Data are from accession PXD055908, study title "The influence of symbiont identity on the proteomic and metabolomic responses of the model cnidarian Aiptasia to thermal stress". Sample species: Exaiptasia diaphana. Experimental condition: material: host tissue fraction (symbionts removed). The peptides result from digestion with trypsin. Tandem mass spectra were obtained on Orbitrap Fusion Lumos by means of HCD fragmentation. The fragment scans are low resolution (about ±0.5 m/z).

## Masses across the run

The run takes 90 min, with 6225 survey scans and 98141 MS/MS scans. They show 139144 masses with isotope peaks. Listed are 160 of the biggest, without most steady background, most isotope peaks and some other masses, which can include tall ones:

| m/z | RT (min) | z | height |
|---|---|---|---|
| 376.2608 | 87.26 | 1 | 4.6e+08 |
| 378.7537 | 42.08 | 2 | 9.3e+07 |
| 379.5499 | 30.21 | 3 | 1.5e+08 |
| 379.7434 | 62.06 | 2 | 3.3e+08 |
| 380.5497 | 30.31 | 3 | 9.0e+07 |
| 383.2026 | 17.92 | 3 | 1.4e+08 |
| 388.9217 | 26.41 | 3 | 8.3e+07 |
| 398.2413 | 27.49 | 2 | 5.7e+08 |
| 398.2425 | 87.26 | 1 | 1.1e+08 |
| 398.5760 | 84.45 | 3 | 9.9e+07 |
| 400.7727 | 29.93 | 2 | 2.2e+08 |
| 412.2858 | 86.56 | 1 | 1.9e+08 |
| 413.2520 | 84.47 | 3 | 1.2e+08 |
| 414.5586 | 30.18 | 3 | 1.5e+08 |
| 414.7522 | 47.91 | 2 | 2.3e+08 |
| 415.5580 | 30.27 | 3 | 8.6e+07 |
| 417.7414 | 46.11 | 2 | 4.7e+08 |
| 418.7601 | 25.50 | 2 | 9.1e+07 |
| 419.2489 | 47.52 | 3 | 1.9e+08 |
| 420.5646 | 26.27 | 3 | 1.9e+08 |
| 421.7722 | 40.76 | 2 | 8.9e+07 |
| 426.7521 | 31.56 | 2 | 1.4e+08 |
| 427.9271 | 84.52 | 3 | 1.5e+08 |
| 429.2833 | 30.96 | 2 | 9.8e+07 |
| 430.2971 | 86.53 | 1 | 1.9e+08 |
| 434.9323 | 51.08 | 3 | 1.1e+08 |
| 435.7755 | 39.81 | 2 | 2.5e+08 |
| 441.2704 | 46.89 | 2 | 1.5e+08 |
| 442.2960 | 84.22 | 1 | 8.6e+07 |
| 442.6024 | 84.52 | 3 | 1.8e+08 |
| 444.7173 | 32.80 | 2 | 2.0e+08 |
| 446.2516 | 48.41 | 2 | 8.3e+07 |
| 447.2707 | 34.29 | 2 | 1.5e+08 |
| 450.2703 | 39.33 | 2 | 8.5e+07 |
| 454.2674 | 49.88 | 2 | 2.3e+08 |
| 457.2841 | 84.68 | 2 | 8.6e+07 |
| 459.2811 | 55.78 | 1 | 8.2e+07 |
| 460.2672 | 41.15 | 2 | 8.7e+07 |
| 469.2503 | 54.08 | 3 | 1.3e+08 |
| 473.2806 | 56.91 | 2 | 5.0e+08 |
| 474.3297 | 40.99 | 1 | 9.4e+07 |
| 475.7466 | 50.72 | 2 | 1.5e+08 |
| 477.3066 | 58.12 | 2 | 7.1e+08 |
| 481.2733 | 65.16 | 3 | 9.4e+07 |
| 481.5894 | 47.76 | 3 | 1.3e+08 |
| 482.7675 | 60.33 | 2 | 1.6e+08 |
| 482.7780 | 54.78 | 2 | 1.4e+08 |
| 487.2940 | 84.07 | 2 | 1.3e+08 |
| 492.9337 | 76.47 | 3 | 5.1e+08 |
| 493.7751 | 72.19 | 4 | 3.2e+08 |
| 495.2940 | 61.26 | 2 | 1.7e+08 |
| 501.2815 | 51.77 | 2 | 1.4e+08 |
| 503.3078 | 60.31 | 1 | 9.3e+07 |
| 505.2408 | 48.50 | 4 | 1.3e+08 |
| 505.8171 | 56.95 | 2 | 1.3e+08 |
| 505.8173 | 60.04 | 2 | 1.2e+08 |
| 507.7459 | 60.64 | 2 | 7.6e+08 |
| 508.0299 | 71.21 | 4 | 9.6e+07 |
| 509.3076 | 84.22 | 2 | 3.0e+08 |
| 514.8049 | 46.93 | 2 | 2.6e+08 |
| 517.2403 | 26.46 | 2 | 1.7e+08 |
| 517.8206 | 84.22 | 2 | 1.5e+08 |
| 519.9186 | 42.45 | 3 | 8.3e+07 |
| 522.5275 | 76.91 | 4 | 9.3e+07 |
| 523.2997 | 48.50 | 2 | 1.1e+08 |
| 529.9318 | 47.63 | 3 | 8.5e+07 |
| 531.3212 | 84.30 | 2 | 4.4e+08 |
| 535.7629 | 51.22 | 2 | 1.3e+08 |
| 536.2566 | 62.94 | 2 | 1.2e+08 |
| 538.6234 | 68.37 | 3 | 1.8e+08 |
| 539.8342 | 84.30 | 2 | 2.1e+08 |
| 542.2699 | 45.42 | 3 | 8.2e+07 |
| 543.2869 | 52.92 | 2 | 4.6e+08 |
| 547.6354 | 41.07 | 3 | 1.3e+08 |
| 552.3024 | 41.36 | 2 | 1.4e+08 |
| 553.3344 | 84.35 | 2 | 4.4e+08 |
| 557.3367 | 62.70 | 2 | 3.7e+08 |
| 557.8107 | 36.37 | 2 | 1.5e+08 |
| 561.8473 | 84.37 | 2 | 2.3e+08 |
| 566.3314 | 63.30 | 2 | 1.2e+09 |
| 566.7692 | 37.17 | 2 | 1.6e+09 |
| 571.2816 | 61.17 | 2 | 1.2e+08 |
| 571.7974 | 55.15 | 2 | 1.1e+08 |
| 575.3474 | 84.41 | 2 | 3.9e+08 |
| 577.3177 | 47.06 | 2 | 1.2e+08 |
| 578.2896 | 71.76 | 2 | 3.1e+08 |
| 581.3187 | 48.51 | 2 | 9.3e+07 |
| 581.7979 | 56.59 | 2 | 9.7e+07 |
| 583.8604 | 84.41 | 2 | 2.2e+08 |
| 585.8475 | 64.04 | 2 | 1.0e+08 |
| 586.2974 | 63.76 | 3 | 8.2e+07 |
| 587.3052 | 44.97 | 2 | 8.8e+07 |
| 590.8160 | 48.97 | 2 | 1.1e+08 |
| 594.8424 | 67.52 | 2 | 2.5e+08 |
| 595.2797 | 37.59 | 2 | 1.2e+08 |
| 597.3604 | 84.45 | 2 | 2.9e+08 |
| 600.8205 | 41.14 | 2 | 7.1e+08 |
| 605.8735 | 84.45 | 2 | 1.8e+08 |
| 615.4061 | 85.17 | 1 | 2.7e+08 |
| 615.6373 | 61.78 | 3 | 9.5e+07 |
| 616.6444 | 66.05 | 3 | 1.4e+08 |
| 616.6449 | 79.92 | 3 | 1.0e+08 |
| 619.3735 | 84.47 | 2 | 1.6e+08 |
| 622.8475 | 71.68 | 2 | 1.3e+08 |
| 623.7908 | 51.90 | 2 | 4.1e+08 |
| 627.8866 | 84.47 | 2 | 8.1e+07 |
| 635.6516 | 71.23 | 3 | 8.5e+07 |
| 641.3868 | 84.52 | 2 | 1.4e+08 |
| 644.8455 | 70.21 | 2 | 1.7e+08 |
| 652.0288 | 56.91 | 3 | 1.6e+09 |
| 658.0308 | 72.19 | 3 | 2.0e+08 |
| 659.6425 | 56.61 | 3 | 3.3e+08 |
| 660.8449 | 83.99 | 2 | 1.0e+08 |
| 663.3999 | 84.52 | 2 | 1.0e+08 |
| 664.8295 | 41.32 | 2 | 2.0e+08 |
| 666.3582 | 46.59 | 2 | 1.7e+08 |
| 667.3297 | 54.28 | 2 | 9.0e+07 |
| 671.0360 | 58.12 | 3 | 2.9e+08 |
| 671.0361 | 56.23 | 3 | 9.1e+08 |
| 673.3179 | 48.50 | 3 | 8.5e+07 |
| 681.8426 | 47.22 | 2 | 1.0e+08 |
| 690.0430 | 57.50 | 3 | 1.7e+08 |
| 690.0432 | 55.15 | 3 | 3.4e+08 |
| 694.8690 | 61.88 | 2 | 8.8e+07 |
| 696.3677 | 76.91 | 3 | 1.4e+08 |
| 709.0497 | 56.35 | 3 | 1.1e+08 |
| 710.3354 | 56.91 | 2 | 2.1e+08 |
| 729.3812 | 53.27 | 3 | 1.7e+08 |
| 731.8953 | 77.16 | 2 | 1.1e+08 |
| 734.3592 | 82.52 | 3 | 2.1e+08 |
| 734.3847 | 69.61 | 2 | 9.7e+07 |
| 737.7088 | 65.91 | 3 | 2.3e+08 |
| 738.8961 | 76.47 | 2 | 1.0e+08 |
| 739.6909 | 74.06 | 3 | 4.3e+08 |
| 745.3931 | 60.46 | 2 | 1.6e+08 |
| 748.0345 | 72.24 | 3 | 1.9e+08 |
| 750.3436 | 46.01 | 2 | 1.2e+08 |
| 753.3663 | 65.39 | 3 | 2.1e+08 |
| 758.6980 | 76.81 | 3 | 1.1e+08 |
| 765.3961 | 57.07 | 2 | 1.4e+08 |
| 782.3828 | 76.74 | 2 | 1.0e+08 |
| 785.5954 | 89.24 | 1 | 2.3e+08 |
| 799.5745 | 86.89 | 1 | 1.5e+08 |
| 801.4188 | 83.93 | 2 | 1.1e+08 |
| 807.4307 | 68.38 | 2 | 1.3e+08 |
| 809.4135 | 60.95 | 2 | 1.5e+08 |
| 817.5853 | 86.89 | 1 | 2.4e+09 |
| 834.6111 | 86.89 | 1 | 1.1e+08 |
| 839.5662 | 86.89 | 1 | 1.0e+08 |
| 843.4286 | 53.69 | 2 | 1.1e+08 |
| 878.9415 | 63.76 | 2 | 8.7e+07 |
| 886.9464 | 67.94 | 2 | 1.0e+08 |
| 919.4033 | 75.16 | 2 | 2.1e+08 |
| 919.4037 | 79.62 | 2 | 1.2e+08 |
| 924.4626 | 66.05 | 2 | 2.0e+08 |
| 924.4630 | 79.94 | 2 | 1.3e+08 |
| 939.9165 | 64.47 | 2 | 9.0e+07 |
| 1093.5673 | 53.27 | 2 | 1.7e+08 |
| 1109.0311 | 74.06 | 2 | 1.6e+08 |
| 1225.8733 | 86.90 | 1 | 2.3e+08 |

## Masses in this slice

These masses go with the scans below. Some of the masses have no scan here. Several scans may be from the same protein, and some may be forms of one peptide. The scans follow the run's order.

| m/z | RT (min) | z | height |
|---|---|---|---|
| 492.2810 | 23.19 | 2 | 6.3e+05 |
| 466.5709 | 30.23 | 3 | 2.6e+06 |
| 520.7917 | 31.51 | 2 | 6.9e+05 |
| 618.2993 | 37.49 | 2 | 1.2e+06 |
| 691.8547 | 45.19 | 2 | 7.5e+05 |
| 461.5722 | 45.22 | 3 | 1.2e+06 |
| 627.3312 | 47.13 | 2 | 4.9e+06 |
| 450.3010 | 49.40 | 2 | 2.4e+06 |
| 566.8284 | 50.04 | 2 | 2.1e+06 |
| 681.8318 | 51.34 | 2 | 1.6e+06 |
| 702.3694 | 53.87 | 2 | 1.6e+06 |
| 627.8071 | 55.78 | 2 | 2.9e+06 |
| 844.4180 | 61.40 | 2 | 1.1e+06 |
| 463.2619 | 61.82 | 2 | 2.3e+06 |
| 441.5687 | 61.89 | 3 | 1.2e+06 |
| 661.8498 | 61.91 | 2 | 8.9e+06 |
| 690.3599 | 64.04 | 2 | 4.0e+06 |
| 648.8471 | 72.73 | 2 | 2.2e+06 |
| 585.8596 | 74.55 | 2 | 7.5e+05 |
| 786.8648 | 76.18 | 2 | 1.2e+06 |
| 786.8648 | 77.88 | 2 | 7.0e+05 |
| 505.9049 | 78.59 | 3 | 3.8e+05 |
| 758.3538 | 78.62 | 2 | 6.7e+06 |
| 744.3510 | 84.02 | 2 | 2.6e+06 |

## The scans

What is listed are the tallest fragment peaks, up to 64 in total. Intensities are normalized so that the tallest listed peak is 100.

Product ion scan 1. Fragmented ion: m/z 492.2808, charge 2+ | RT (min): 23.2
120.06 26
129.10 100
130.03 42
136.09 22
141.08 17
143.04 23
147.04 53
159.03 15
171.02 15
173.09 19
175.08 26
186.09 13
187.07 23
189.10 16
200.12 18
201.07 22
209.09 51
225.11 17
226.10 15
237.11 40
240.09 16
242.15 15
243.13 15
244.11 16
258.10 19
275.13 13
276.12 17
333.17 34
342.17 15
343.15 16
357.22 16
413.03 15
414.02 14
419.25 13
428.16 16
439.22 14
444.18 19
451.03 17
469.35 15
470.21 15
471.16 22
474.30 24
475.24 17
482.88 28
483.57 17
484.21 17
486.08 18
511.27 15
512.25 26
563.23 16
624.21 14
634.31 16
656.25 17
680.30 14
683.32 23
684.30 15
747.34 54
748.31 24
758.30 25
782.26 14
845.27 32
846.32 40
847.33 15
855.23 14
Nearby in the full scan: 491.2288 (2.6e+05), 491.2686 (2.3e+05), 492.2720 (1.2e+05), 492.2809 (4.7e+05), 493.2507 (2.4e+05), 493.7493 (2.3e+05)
Top hit: HVLTSLGEK (0.80) or HVLTSIGEK (0.20)
Ion assignments, assuming the first:
129.10,y1-H2O
147.04,y1
209.09,a2
237.11,b2
258.10,y2-H2O or y5-H2O++
276.12,y2
333.17,y3
428.16,y4-H2O
634.31,y6
747.34,y7
748.31,y7 isotope
846.32,y8
847.33,y8 isotope

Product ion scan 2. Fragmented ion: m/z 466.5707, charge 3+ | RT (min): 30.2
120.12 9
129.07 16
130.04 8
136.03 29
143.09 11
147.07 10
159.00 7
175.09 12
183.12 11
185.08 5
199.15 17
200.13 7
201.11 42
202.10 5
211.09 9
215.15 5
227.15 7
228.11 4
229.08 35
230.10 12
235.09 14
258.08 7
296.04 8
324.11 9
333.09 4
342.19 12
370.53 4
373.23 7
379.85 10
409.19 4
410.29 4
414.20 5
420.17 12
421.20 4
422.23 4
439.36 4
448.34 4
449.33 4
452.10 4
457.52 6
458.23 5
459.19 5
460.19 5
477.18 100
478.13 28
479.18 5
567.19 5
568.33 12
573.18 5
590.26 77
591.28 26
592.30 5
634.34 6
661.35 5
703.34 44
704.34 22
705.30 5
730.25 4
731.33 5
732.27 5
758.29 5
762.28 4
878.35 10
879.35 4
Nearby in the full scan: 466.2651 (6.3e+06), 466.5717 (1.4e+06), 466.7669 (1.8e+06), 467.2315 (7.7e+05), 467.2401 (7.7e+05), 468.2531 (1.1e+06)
Top hit: no reliable match

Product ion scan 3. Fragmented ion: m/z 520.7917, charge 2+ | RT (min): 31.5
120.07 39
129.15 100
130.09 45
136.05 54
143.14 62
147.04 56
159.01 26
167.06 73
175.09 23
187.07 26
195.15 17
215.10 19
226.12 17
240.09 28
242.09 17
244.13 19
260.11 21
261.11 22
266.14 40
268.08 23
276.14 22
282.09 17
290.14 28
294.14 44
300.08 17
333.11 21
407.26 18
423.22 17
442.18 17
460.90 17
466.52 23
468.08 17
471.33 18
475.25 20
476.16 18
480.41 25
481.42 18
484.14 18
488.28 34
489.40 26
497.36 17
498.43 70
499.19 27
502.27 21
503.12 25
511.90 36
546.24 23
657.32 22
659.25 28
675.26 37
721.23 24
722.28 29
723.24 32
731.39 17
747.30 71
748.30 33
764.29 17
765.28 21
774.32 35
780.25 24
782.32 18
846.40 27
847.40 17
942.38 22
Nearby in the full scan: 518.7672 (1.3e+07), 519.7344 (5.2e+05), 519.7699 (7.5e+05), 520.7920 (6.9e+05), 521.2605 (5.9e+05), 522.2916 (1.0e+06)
Top hit: H[Carbamidomethyl]VLTSLGEK (0.80) or [Carbamidomethyl]-HVLTSLGEK (0.05) or something unlisted (0.15)
Ion assignments, assuming the first:
129.15,y1-H2O
147.04,y1
167.06,a1
266.14,a2
276.14,y2 or b2-H2O
294.14,b2
333.11,y3
407.26,b3
511.90,parent-H2O++
747.30,y7
748.30,y7 isotope
765.28,b7
846.40,y8
847.40,y8 isotope

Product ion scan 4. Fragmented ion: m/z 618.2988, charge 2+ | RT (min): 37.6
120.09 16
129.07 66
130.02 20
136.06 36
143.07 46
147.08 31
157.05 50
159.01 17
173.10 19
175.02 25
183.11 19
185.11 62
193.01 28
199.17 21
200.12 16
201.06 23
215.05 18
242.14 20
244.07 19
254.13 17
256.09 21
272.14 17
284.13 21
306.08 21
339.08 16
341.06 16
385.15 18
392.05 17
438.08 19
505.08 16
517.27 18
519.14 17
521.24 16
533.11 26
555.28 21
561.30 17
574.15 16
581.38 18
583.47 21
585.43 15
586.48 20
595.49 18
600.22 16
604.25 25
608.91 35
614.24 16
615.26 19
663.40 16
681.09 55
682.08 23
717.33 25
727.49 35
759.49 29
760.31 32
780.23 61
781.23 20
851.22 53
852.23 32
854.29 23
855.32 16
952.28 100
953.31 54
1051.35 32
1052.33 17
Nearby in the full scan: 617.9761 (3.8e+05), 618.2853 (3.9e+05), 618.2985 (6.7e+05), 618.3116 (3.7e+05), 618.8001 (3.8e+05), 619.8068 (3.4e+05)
Top hit: ALVTAVC[Carbamidomethyl]EGC[Carbamidomethyl]R (0.99)
Ion assignments:
157.05,a2
175.02,y1
185.11,b2
256.09,a3
284.13,b3
341.06,y5++
385.15,b4
392.05,y3
438.08,b5-H2O
521.24,y4
555.28,b6
608.91,parent-H2O++
681.09,y5
682.08,y5 isotope
780.23,y6
781.23,y6 isotope
851.22,y7
852.23,y7 isotope
952.28,y8
953.31,y8 isotope
1051.35,y9
1052.33,y9 isotope

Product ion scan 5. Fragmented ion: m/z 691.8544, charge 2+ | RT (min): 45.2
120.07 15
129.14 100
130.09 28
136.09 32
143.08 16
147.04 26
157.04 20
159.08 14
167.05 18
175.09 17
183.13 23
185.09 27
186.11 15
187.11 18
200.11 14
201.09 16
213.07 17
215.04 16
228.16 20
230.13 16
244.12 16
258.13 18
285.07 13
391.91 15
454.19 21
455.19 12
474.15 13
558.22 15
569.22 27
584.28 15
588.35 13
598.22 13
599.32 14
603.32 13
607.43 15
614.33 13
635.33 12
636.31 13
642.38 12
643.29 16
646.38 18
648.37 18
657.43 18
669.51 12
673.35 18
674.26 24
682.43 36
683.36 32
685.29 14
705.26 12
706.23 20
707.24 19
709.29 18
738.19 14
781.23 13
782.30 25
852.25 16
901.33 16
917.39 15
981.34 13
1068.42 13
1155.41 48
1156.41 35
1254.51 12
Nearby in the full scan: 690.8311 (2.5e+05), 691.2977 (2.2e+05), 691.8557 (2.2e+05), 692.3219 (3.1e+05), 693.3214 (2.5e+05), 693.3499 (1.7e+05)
Top hit: KVSSEAVIDC[Carbamidomethyl]FK (0.99)
Ion assignments:
120.07,immonium F
129.14,y1-H2O
147.04,y1
200.11,a2
228.16,b2
454.19,y3
569.22,y4
584.28,b6-H2O
673.35,a7
682.43,y5
781.23,y6
981.34,y8
1068.42,y9
1155.41,y10
1156.41,y10 isotope
1254.51,y11

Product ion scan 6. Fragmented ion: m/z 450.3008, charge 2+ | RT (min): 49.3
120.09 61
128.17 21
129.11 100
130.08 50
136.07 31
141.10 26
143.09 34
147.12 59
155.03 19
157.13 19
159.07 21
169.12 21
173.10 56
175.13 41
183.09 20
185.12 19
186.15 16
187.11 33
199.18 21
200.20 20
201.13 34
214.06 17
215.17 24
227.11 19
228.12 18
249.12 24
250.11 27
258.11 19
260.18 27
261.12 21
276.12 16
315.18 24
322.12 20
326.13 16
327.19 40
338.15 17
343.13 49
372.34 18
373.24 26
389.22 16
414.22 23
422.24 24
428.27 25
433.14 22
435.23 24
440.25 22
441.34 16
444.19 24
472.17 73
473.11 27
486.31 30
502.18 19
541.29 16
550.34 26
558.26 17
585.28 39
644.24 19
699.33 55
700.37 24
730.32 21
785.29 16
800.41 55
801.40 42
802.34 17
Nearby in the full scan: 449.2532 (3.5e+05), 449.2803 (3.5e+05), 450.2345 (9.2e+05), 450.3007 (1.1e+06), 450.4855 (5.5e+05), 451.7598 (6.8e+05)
Top hit: VTNVLILK (0.90)
Ion assignments:
129.11,y1-H2O
147.12,y1
173.10,a2
183.09,b2-H2O
201.13,b2
260.18,y2
315.18,b3
373.24,y3
414.22,b4
486.31,y4
585.28,y5
699.33,y6
700.37,y6 isotope
800.41,y7

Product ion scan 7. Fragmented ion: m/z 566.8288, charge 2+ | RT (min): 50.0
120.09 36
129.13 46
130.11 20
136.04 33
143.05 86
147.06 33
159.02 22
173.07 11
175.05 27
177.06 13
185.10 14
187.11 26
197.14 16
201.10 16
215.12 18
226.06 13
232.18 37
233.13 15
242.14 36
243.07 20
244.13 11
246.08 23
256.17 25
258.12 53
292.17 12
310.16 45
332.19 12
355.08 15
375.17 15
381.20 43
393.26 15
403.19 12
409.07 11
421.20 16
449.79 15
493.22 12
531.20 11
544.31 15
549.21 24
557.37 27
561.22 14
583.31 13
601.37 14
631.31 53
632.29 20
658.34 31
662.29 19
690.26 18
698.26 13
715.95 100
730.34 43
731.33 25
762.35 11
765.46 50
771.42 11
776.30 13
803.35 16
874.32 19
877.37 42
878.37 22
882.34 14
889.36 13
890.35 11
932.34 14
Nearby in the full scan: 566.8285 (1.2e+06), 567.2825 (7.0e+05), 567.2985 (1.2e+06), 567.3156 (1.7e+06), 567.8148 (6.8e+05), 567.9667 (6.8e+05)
Top hit: AALFVSQAVAR (0.99)
Ion assignments:
120.09,immonium F
143.05,b2
175.05,y1
246.08,y2
256.17,b3
375.17,a4
403.19,b4
531.20,y10++
544.31,y5
631.31,y6
632.29,y6 isotope
730.34,y7
731.33,y7 isotope
771.42,b8-NH3
877.37,y8
878.37,y8 isotope

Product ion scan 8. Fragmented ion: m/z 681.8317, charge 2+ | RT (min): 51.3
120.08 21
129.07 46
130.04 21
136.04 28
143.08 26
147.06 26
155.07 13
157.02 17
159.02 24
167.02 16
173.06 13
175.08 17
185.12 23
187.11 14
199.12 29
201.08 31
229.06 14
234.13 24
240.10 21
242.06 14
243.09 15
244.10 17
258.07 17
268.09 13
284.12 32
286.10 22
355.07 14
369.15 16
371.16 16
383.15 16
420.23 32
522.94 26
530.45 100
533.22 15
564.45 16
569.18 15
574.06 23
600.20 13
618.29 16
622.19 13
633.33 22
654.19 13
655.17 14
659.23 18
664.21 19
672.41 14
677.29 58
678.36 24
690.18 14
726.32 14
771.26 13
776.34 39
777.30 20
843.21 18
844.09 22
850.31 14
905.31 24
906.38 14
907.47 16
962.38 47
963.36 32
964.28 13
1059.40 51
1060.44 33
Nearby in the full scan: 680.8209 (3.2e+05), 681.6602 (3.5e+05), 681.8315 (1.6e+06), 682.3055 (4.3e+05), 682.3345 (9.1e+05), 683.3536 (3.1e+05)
Top hit: ESSPGEVGSIWSK (0.99)
Ion assignments:
129.07,y1-H2O
147.06,y1
159.02,immonium W
234.13,y2
286.10,b3-H2O
383.15,b4-H2O
420.23,y3
530.45,y10++
533.22,y4
569.18,b6-H2O
659.23,y6-H2O
677.29,y6
678.36,y6 isotope
776.34,y7
777.30,y7 isotope
905.31,y8
906.38,y8 isotope
962.38,y9
963.36,y9 isotope
1059.40,y10
1060.44,y10 isotope

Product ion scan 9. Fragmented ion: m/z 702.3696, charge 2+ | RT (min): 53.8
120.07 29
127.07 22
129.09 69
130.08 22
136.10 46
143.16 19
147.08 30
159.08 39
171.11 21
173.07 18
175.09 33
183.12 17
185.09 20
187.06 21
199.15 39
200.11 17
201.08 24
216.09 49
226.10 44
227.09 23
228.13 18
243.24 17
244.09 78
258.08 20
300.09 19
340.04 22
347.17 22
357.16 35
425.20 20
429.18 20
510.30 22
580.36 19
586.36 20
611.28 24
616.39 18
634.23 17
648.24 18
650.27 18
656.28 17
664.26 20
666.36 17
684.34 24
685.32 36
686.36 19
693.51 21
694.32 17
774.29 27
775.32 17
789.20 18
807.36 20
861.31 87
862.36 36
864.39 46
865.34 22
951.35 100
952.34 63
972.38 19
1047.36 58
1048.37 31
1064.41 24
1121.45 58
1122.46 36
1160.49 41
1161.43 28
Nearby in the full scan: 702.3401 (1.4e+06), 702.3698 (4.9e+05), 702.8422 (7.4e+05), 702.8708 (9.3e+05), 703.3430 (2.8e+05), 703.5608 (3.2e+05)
Top hit: GPQGLSGGGIEYIR (0.99)
Ion assignments:
127.07,a2
136.10,immonium Y
175.09,y1
340.04,b4
425.20,a5
580.36,y4
807.36,y7
864.39,y8
865.34,y8 isotope
951.35,y9
952.34,y9 isotope
1064.41,y10
1121.45,y11
1122.46,y11 isotope

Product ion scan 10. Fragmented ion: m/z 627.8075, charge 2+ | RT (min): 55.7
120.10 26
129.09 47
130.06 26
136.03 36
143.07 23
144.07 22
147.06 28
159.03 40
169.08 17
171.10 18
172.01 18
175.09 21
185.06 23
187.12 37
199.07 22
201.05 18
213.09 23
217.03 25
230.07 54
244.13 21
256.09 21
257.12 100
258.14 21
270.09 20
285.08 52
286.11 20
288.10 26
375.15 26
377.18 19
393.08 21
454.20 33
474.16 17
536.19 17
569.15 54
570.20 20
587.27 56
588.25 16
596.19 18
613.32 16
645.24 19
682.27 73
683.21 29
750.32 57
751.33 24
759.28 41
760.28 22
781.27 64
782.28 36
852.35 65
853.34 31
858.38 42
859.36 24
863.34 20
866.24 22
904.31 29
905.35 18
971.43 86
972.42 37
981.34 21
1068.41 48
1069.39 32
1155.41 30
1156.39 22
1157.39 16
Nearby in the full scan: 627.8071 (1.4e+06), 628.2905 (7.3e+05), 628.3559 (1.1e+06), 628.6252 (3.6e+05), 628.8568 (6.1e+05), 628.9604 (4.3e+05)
Compared with scan 5, the neutral mass is about 128.09 Da lighter. Recurring here: scan 5's y1, y3, y4, y5, y6, y8, y9 and y10.
Top hit: VSSEAVIDC[Carbamidomethyl]FK (0.99)
Ion assignments:
120.10,immonium F
129.09,y1-H2O
147.06,y1
159.03,a2
169.08,b2-H2O
187.12,b2
256.09,b3-H2O
375.15,a4
454.20,y3
474.16,b5
569.15,y4
570.20,y4 isotope
682.27,y5
683.21,y5 isotope
781.27,y6
782.28,y6 isotope
852.35,y7
853.34,y7 isotope
981.34,y8
1068.41,y9
1069.39,y9 isotope
1155.41,y10
1156.39,y10 isotope

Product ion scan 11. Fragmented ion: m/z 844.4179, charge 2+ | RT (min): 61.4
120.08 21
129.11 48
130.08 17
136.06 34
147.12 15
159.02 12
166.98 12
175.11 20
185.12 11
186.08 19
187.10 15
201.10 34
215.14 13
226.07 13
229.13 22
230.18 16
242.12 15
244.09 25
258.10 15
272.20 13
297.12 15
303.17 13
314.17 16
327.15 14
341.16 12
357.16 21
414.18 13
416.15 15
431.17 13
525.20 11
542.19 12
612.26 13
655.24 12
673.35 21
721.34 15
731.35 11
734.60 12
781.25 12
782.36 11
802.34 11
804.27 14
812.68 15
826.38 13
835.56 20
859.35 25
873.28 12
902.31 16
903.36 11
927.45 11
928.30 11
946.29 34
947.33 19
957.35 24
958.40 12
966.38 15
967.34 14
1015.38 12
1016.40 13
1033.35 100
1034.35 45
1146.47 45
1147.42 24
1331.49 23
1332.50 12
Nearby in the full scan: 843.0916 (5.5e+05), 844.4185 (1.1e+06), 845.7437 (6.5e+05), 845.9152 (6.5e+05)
Top hit: DLQGQISSGEQELQR (0.99)
Ion assignments:
175.11,y1
201.10,a2
229.13,b2
303.17,y2
357.16,b3
414.18,b4
416.15,y3
525.20,b5-NH3
542.19,b5
655.24,b6
673.35,y5
802.34,y6
835.56,parent-H2O++
859.35,y7
928.30,y8-H2O
946.29,y8
947.33,y8 isotope
1015.38,b10
1016.40,y9-NH3
1033.35,y9
1034.35,y9 isotope
1146.47,y10
1147.42,y10 isotope
1331.49,y12
1332.50,y12 isotope

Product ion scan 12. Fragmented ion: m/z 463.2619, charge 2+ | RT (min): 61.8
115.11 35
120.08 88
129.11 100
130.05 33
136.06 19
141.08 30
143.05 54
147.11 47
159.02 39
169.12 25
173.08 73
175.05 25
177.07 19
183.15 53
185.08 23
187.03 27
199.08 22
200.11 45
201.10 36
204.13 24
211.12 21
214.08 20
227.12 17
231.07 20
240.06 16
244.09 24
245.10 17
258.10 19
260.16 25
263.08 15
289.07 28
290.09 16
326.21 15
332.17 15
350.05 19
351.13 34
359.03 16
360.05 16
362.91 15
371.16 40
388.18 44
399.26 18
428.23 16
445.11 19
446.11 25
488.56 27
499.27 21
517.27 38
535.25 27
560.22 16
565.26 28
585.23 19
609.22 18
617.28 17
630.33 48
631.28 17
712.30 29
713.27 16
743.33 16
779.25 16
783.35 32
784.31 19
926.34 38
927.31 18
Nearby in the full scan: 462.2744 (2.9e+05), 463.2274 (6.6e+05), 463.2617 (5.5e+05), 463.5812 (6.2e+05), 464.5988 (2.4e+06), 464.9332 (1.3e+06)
Top hit: AAAFTLFGK (0.99)
Ion assignments:
115.11,a2
120.08,immonium F
129.11,y1-H2O
143.05,b2
147.11,y1
187.03,y2-NH3
204.13,y2
214.08,b3
351.13,y3
565.26,y5
712.30,y6
713.27,y6 isotope
779.25,b8
783.35,y7
784.31,y7 isotope

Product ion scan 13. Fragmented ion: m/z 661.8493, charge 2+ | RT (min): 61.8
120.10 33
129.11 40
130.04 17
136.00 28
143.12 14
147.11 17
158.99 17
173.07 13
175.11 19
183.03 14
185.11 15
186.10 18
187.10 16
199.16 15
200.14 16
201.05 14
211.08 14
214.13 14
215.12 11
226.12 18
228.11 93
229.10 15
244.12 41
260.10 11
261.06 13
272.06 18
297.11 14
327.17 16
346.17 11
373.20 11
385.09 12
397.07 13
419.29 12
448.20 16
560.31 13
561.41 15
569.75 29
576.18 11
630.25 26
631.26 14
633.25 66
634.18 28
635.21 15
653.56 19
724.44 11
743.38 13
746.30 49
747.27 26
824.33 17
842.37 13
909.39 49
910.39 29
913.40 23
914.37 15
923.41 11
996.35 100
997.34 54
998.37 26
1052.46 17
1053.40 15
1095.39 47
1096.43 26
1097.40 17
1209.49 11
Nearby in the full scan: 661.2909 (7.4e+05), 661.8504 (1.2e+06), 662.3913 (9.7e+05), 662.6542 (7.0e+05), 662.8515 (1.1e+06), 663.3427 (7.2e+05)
Top hit: INVSYLGQC[Carbamidomethyl]LR (0.99)
Ion assignments:
136.00,immonium Y
175.11,y1
200.14,a2
211.08,b2-NH3
228.11,b2
327.17,b3
397.07,b4-NH3
448.20,y3
576.18,y4
633.25,y5
634.18,y5 isotope
746.30,y6
909.39,y7
910.39,y7 isotope
996.35,y8
997.34,y8 isotope
1095.39,y9
1096.43,y9 isotope
1209.49,y10

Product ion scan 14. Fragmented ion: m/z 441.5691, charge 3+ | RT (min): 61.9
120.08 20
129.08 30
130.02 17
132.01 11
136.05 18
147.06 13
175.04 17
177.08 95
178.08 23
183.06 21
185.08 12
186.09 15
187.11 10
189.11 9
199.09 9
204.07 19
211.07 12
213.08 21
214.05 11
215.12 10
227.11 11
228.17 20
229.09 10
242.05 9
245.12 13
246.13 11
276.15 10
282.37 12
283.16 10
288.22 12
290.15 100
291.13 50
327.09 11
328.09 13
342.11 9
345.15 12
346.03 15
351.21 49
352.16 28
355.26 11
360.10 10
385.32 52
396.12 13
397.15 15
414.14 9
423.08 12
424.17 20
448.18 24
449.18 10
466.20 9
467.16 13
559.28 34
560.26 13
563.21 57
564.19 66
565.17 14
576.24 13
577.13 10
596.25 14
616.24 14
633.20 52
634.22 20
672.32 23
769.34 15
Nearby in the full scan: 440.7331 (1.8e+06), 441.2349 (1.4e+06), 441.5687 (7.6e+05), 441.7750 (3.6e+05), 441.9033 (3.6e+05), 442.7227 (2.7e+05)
Same neutral mass as scan 13, in a different charge state and at about the same time. Recurring here: scan 13's b2, b3, y1, y3, y4 and y5.
Top hit: INVSYLGQC[Carbamidomethyl]LR (0.99)
Ion assignments:
136.05,immonium Y
175.04,y1
211.07,b2-NH3
228.17,b2
288.22,y2
327.09,b3
397.15,b4-NH3
414.14,b4
448.18,y3
449.18,y3 isotope
559.28,b5-H2O or y4-NH3
576.24,y4
633.20,y5
634.22,y5 isotope

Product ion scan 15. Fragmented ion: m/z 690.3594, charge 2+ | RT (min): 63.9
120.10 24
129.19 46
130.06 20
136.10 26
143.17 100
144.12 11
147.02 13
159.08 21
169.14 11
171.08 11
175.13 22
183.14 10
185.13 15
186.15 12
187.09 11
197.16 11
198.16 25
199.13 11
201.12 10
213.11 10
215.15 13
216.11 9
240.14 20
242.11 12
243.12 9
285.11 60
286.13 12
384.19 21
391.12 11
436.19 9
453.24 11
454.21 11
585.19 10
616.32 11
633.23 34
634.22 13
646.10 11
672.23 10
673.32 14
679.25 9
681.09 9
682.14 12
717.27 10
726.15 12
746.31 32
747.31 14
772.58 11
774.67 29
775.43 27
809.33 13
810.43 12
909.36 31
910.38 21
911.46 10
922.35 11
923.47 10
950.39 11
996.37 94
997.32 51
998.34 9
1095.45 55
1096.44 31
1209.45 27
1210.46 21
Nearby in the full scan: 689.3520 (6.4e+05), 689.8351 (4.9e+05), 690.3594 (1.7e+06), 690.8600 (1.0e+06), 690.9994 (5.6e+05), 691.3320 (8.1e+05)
Relative to scan 14, the neutral mass is about 57.02 Da heavier. Recurring here: scan 14's y1 and y5. Shifted by that mass: that scan's b2 to 285.11, b3 to 384.19.
Top hit: [Carbamidomethyl]-INVSYLGQC[Carbamidomethyl]LR (0.85) or something unlisted (0.15)
Ion assignments:
136.10,immonium Y
143.17,a1
171.08,b1
175.13,y1
285.11,b2
384.19,b3
453.24,b4-H2O
454.21,b4-NH3
633.23,y5
746.31,y6
909.36,y7
910.38,y7 isotope
996.37,y8
997.32,y8 isotope
1095.45,y9
1096.44,y9 isotope
1209.45,y10
1210.46,y10 isotope

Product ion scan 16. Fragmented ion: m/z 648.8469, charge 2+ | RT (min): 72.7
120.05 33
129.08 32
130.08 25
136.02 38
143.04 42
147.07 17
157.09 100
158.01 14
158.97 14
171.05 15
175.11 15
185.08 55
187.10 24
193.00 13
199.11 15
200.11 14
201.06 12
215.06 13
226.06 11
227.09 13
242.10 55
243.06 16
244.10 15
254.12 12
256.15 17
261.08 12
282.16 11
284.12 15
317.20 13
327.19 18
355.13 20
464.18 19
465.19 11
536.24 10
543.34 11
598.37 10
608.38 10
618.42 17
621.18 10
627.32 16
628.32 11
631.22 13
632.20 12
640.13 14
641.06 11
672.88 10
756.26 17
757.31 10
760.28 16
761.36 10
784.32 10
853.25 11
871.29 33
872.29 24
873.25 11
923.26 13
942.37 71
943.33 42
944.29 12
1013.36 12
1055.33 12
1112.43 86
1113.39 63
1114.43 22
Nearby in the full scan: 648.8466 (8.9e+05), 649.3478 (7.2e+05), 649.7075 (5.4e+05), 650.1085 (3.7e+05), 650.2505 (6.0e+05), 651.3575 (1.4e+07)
Top hit: AIGLADEYFGIK (0.99)
Ion assignments:
120.05,immonium F
129.08,y1-H2O
136.02,immonium Y
147.07,y1
157.09,a2
185.08,b2
242.10,b3
317.20,y3
327.19,a4
355.13,b4
464.18,y4
627.32,y5
756.26,y6
757.31,y6 isotope
871.29,y7
872.29,y7 isotope
942.37,y8
943.33,y8 isotope
1055.33,y9
1112.43,y10
1113.39,y10 isotope

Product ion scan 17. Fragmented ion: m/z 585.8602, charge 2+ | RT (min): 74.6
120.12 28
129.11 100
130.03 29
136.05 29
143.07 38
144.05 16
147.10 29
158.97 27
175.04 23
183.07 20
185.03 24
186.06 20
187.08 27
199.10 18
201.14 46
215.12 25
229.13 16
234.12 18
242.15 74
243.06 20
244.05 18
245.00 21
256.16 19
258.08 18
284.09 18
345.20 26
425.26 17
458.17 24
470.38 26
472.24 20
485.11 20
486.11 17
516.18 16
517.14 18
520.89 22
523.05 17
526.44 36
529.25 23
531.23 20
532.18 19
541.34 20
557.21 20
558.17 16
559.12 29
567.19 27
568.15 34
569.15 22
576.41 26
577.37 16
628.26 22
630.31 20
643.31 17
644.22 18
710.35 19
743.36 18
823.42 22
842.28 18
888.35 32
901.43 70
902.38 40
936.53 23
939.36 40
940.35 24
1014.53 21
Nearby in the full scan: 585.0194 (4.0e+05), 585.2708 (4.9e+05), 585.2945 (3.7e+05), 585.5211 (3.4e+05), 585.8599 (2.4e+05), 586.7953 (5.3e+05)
Top hit: [Carbamidomethyl]-VIGTLLGVVDK (0.80) or something unlisted (0.20)
Ion assignments:
129.11,a1
147.10,y1
242.15,a2
517.14,y5
541.34,b5
630.31,y6
743.36,y7
901.43,y9
902.38,y9 isotope
1014.53,y10

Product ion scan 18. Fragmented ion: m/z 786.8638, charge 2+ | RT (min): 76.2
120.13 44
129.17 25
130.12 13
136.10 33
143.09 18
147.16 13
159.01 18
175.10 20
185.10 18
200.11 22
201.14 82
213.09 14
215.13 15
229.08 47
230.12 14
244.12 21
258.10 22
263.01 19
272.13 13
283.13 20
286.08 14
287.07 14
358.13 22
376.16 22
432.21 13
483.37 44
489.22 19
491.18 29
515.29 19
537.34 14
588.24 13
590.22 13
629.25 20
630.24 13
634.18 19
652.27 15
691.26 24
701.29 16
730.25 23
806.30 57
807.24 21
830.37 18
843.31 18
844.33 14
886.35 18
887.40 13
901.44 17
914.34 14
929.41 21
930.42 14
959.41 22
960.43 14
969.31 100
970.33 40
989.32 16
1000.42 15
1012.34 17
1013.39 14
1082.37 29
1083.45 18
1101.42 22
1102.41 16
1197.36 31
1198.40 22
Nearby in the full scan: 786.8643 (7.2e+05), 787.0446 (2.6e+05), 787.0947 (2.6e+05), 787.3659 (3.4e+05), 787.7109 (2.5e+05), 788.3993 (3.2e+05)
Top hit: DIFDLYDTTGAE[Carbamidomethyl]R (0.65) or something unlisted (0.35)
Ion assignments:
120.13,immonium F
136.10,immonium Y
175.10,y1
201.14,a2
229.08,b2
358.13,b3-H2O
376.16,b3
432.21,y3
489.22,y4
491.18,b4
590.22,y5
691.26,y6
806.30,y7
807.24,y7 isotope
969.31,y8
970.33,y8 isotope
1082.37,y9
1083.45,y9 isotope
1197.36,y10
1198.40,y10 isotope

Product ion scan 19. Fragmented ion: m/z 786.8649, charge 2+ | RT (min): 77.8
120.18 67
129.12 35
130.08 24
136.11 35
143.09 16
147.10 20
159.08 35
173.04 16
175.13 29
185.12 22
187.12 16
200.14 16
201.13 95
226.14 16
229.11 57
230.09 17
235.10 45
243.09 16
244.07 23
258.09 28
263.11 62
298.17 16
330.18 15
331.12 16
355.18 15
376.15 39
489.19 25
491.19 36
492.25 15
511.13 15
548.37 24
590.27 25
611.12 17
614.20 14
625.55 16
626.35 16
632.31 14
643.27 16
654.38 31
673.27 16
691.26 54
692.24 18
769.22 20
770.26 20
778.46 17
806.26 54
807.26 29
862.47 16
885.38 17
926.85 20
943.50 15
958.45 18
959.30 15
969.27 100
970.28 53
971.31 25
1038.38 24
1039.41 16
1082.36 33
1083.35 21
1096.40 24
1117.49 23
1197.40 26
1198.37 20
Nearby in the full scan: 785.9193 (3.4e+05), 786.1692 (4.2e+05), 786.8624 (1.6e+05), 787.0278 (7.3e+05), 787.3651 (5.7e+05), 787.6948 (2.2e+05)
Top hit: DIFDLYDTTGAE[Carbamidomethyl]R (0.70) or something unlisted (0.30)
Ion assignments:
120.18,immonium F
136.11,immonium Y
175.13,y1
201.13,a2
229.11,b2
376.15,b3
489.19,y4
491.19,b4
492.25,b4 isotope
590.27,y5
673.27,y6-H2O or y11++
691.26,y6
692.24,y6 isotope
806.26,y7
807.26,y7 isotope
969.27,y8
970.28,y8 isotope
1082.36,y9
1083.35,y9 isotope
1197.40,y10
1198.37,y10 isotope

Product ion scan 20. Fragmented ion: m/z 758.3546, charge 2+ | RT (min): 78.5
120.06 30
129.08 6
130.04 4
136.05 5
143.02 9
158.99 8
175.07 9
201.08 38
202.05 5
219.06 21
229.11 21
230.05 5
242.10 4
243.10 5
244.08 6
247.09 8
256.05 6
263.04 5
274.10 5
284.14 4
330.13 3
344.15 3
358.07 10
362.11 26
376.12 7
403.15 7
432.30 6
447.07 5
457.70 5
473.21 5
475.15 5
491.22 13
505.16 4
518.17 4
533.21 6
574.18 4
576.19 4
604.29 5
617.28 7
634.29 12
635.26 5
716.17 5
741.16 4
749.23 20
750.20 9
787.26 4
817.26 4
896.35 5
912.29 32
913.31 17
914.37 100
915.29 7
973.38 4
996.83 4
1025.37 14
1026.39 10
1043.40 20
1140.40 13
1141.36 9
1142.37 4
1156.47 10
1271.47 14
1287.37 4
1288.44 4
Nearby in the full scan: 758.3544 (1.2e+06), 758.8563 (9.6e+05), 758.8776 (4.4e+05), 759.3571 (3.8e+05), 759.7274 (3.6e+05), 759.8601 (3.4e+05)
Top hit: DIFDLYDTTGAER (0.99)
Ion assignments:
120.06,immonium F
136.05,immonium Y
175.07,y1
201.08,a2
229.11,b2
358.07,b3-H2O or y3-NH3
376.12,b3
473.21,b4-H2O
491.22,b4
533.21,y5
576.19,a5
604.29,b5
617.28,y6-NH3
634.29,y6
635.26,y6 isotope
912.29,y8
913.31,y8 isotope
1025.37,y9
1026.39,y9 isotope
1140.40,y10

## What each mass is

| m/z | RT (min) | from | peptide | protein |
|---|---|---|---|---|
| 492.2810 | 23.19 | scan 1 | HVLTSLGEK (I or L uncertain) | EF-hand domain-containing protein (A0A913XLK2) |
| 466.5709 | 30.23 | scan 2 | no label | - |
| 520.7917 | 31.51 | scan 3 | H[Carbamidomethyl]VLTSLGEK (site uncertain) | EF-hand domain-containing protein (A0A913XLK2) |
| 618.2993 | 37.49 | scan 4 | ALVTAVC[Carbamidomethyl]EGC[Carbamidomethyl]R | Eukaryotic translation initiation factor 4 gamma 2 (A0A913Y3F8) |
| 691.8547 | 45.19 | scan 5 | KVSSEAVIDC[Carbamidomethyl]FK | EF-hand domain-containing protein (A0A913XLK2) |
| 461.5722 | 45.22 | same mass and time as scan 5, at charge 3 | KVSSEAVIDC[Carbamidomethyl]FK | EF-hand domain-containing protein (A0A913XLK2) |
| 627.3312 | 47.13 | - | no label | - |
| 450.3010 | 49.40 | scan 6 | VTNVLILK | - |
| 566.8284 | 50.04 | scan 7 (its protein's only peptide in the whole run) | AALFVSQAVAR | Uncharacterized protein (A0A913XYY0) (rests on one peptide) |
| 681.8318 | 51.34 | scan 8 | ESSPGEVGSIWSK | Eukaryotic translation initiation factor 4 gamma 2 (A0A913Y3F8) |
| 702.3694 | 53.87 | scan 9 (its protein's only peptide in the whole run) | GPQGLSGGGIEYIR | Short-chain collagen C4-like (A0A913YI12) (rests on one peptide) |
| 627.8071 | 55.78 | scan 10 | VSSEAVIDC[Carbamidomethyl]FK | EF-hand domain-containing protein (A0A913XLK2) |
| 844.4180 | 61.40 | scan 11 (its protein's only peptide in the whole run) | DLQGQISSGEQELQR | Uncharacterized protein (A0A913YCJ2) (rests on one peptide) |
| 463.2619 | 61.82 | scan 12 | AAAFTLFGK | Maestro heat-like repeat-containing protein family member 1 (A0A913YVS3) |
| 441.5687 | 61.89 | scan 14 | INVSYLGQC[Carbamidomethyl]LR | EF-hand domain-containing protein (A0A913XLK2) |
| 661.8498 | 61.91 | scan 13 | INVSYLGQC[Carbamidomethyl]LR | EF-hand domain-containing protein (A0A913XLK2) |
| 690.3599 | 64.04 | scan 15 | [Carbamidomethyl]-INVSYLGQC[Carbamidomethyl]LR | EF-hand domain-containing protein (A0A913XLK2) |
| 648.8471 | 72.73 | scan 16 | AIGLADEYFGIK | Eukaryotic translation initiation factor 4 gamma 2 (A0A913Y3F8) |
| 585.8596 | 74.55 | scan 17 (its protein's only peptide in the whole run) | [Carbamidomethyl]-VIGTLLGVVDK (uncertain) | Eukaryotic translation initiation factor 3 subunit F (A0A913XT91), if the peptide is right (rests on one peptide) |
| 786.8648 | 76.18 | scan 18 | DIFDLYDTTGAE[Carbamidomethyl]R (uncertain) | EF-hand domain-containing protein (A0A913XLK2), if the peptide is right |
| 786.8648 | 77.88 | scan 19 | DIFDLYDTTGAE[Carbamidomethyl]R (uncertain) | EF-hand domain-containing protein (A0A913XLK2), if the peptide is right |
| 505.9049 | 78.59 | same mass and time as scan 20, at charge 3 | DIFDLYDTTGAER | EF-hand domain-containing protein (A0A913XLK2) |
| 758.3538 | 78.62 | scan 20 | DIFDLYDTTGAER | EF-hand domain-containing protein (A0A913XLK2) |
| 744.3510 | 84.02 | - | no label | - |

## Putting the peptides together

- Scans 1, 3, 5, 10, 13, 14, 15 and 20: 5 peptides of EF-hand domain-containing protein (A0A913XLK2). These scans cover residues 16-39, 84-95 and 112-120 of its 154 residues. Scans 18 and 19 may belong here too.
- Scans 4, 8 and 16: 3 peptides of Eukaryotic translation initiation factor 4 gamma 2 (A0A913Y3F8). These scans cover residues 310-321, 449-461 and 535-545 of its 658 residues.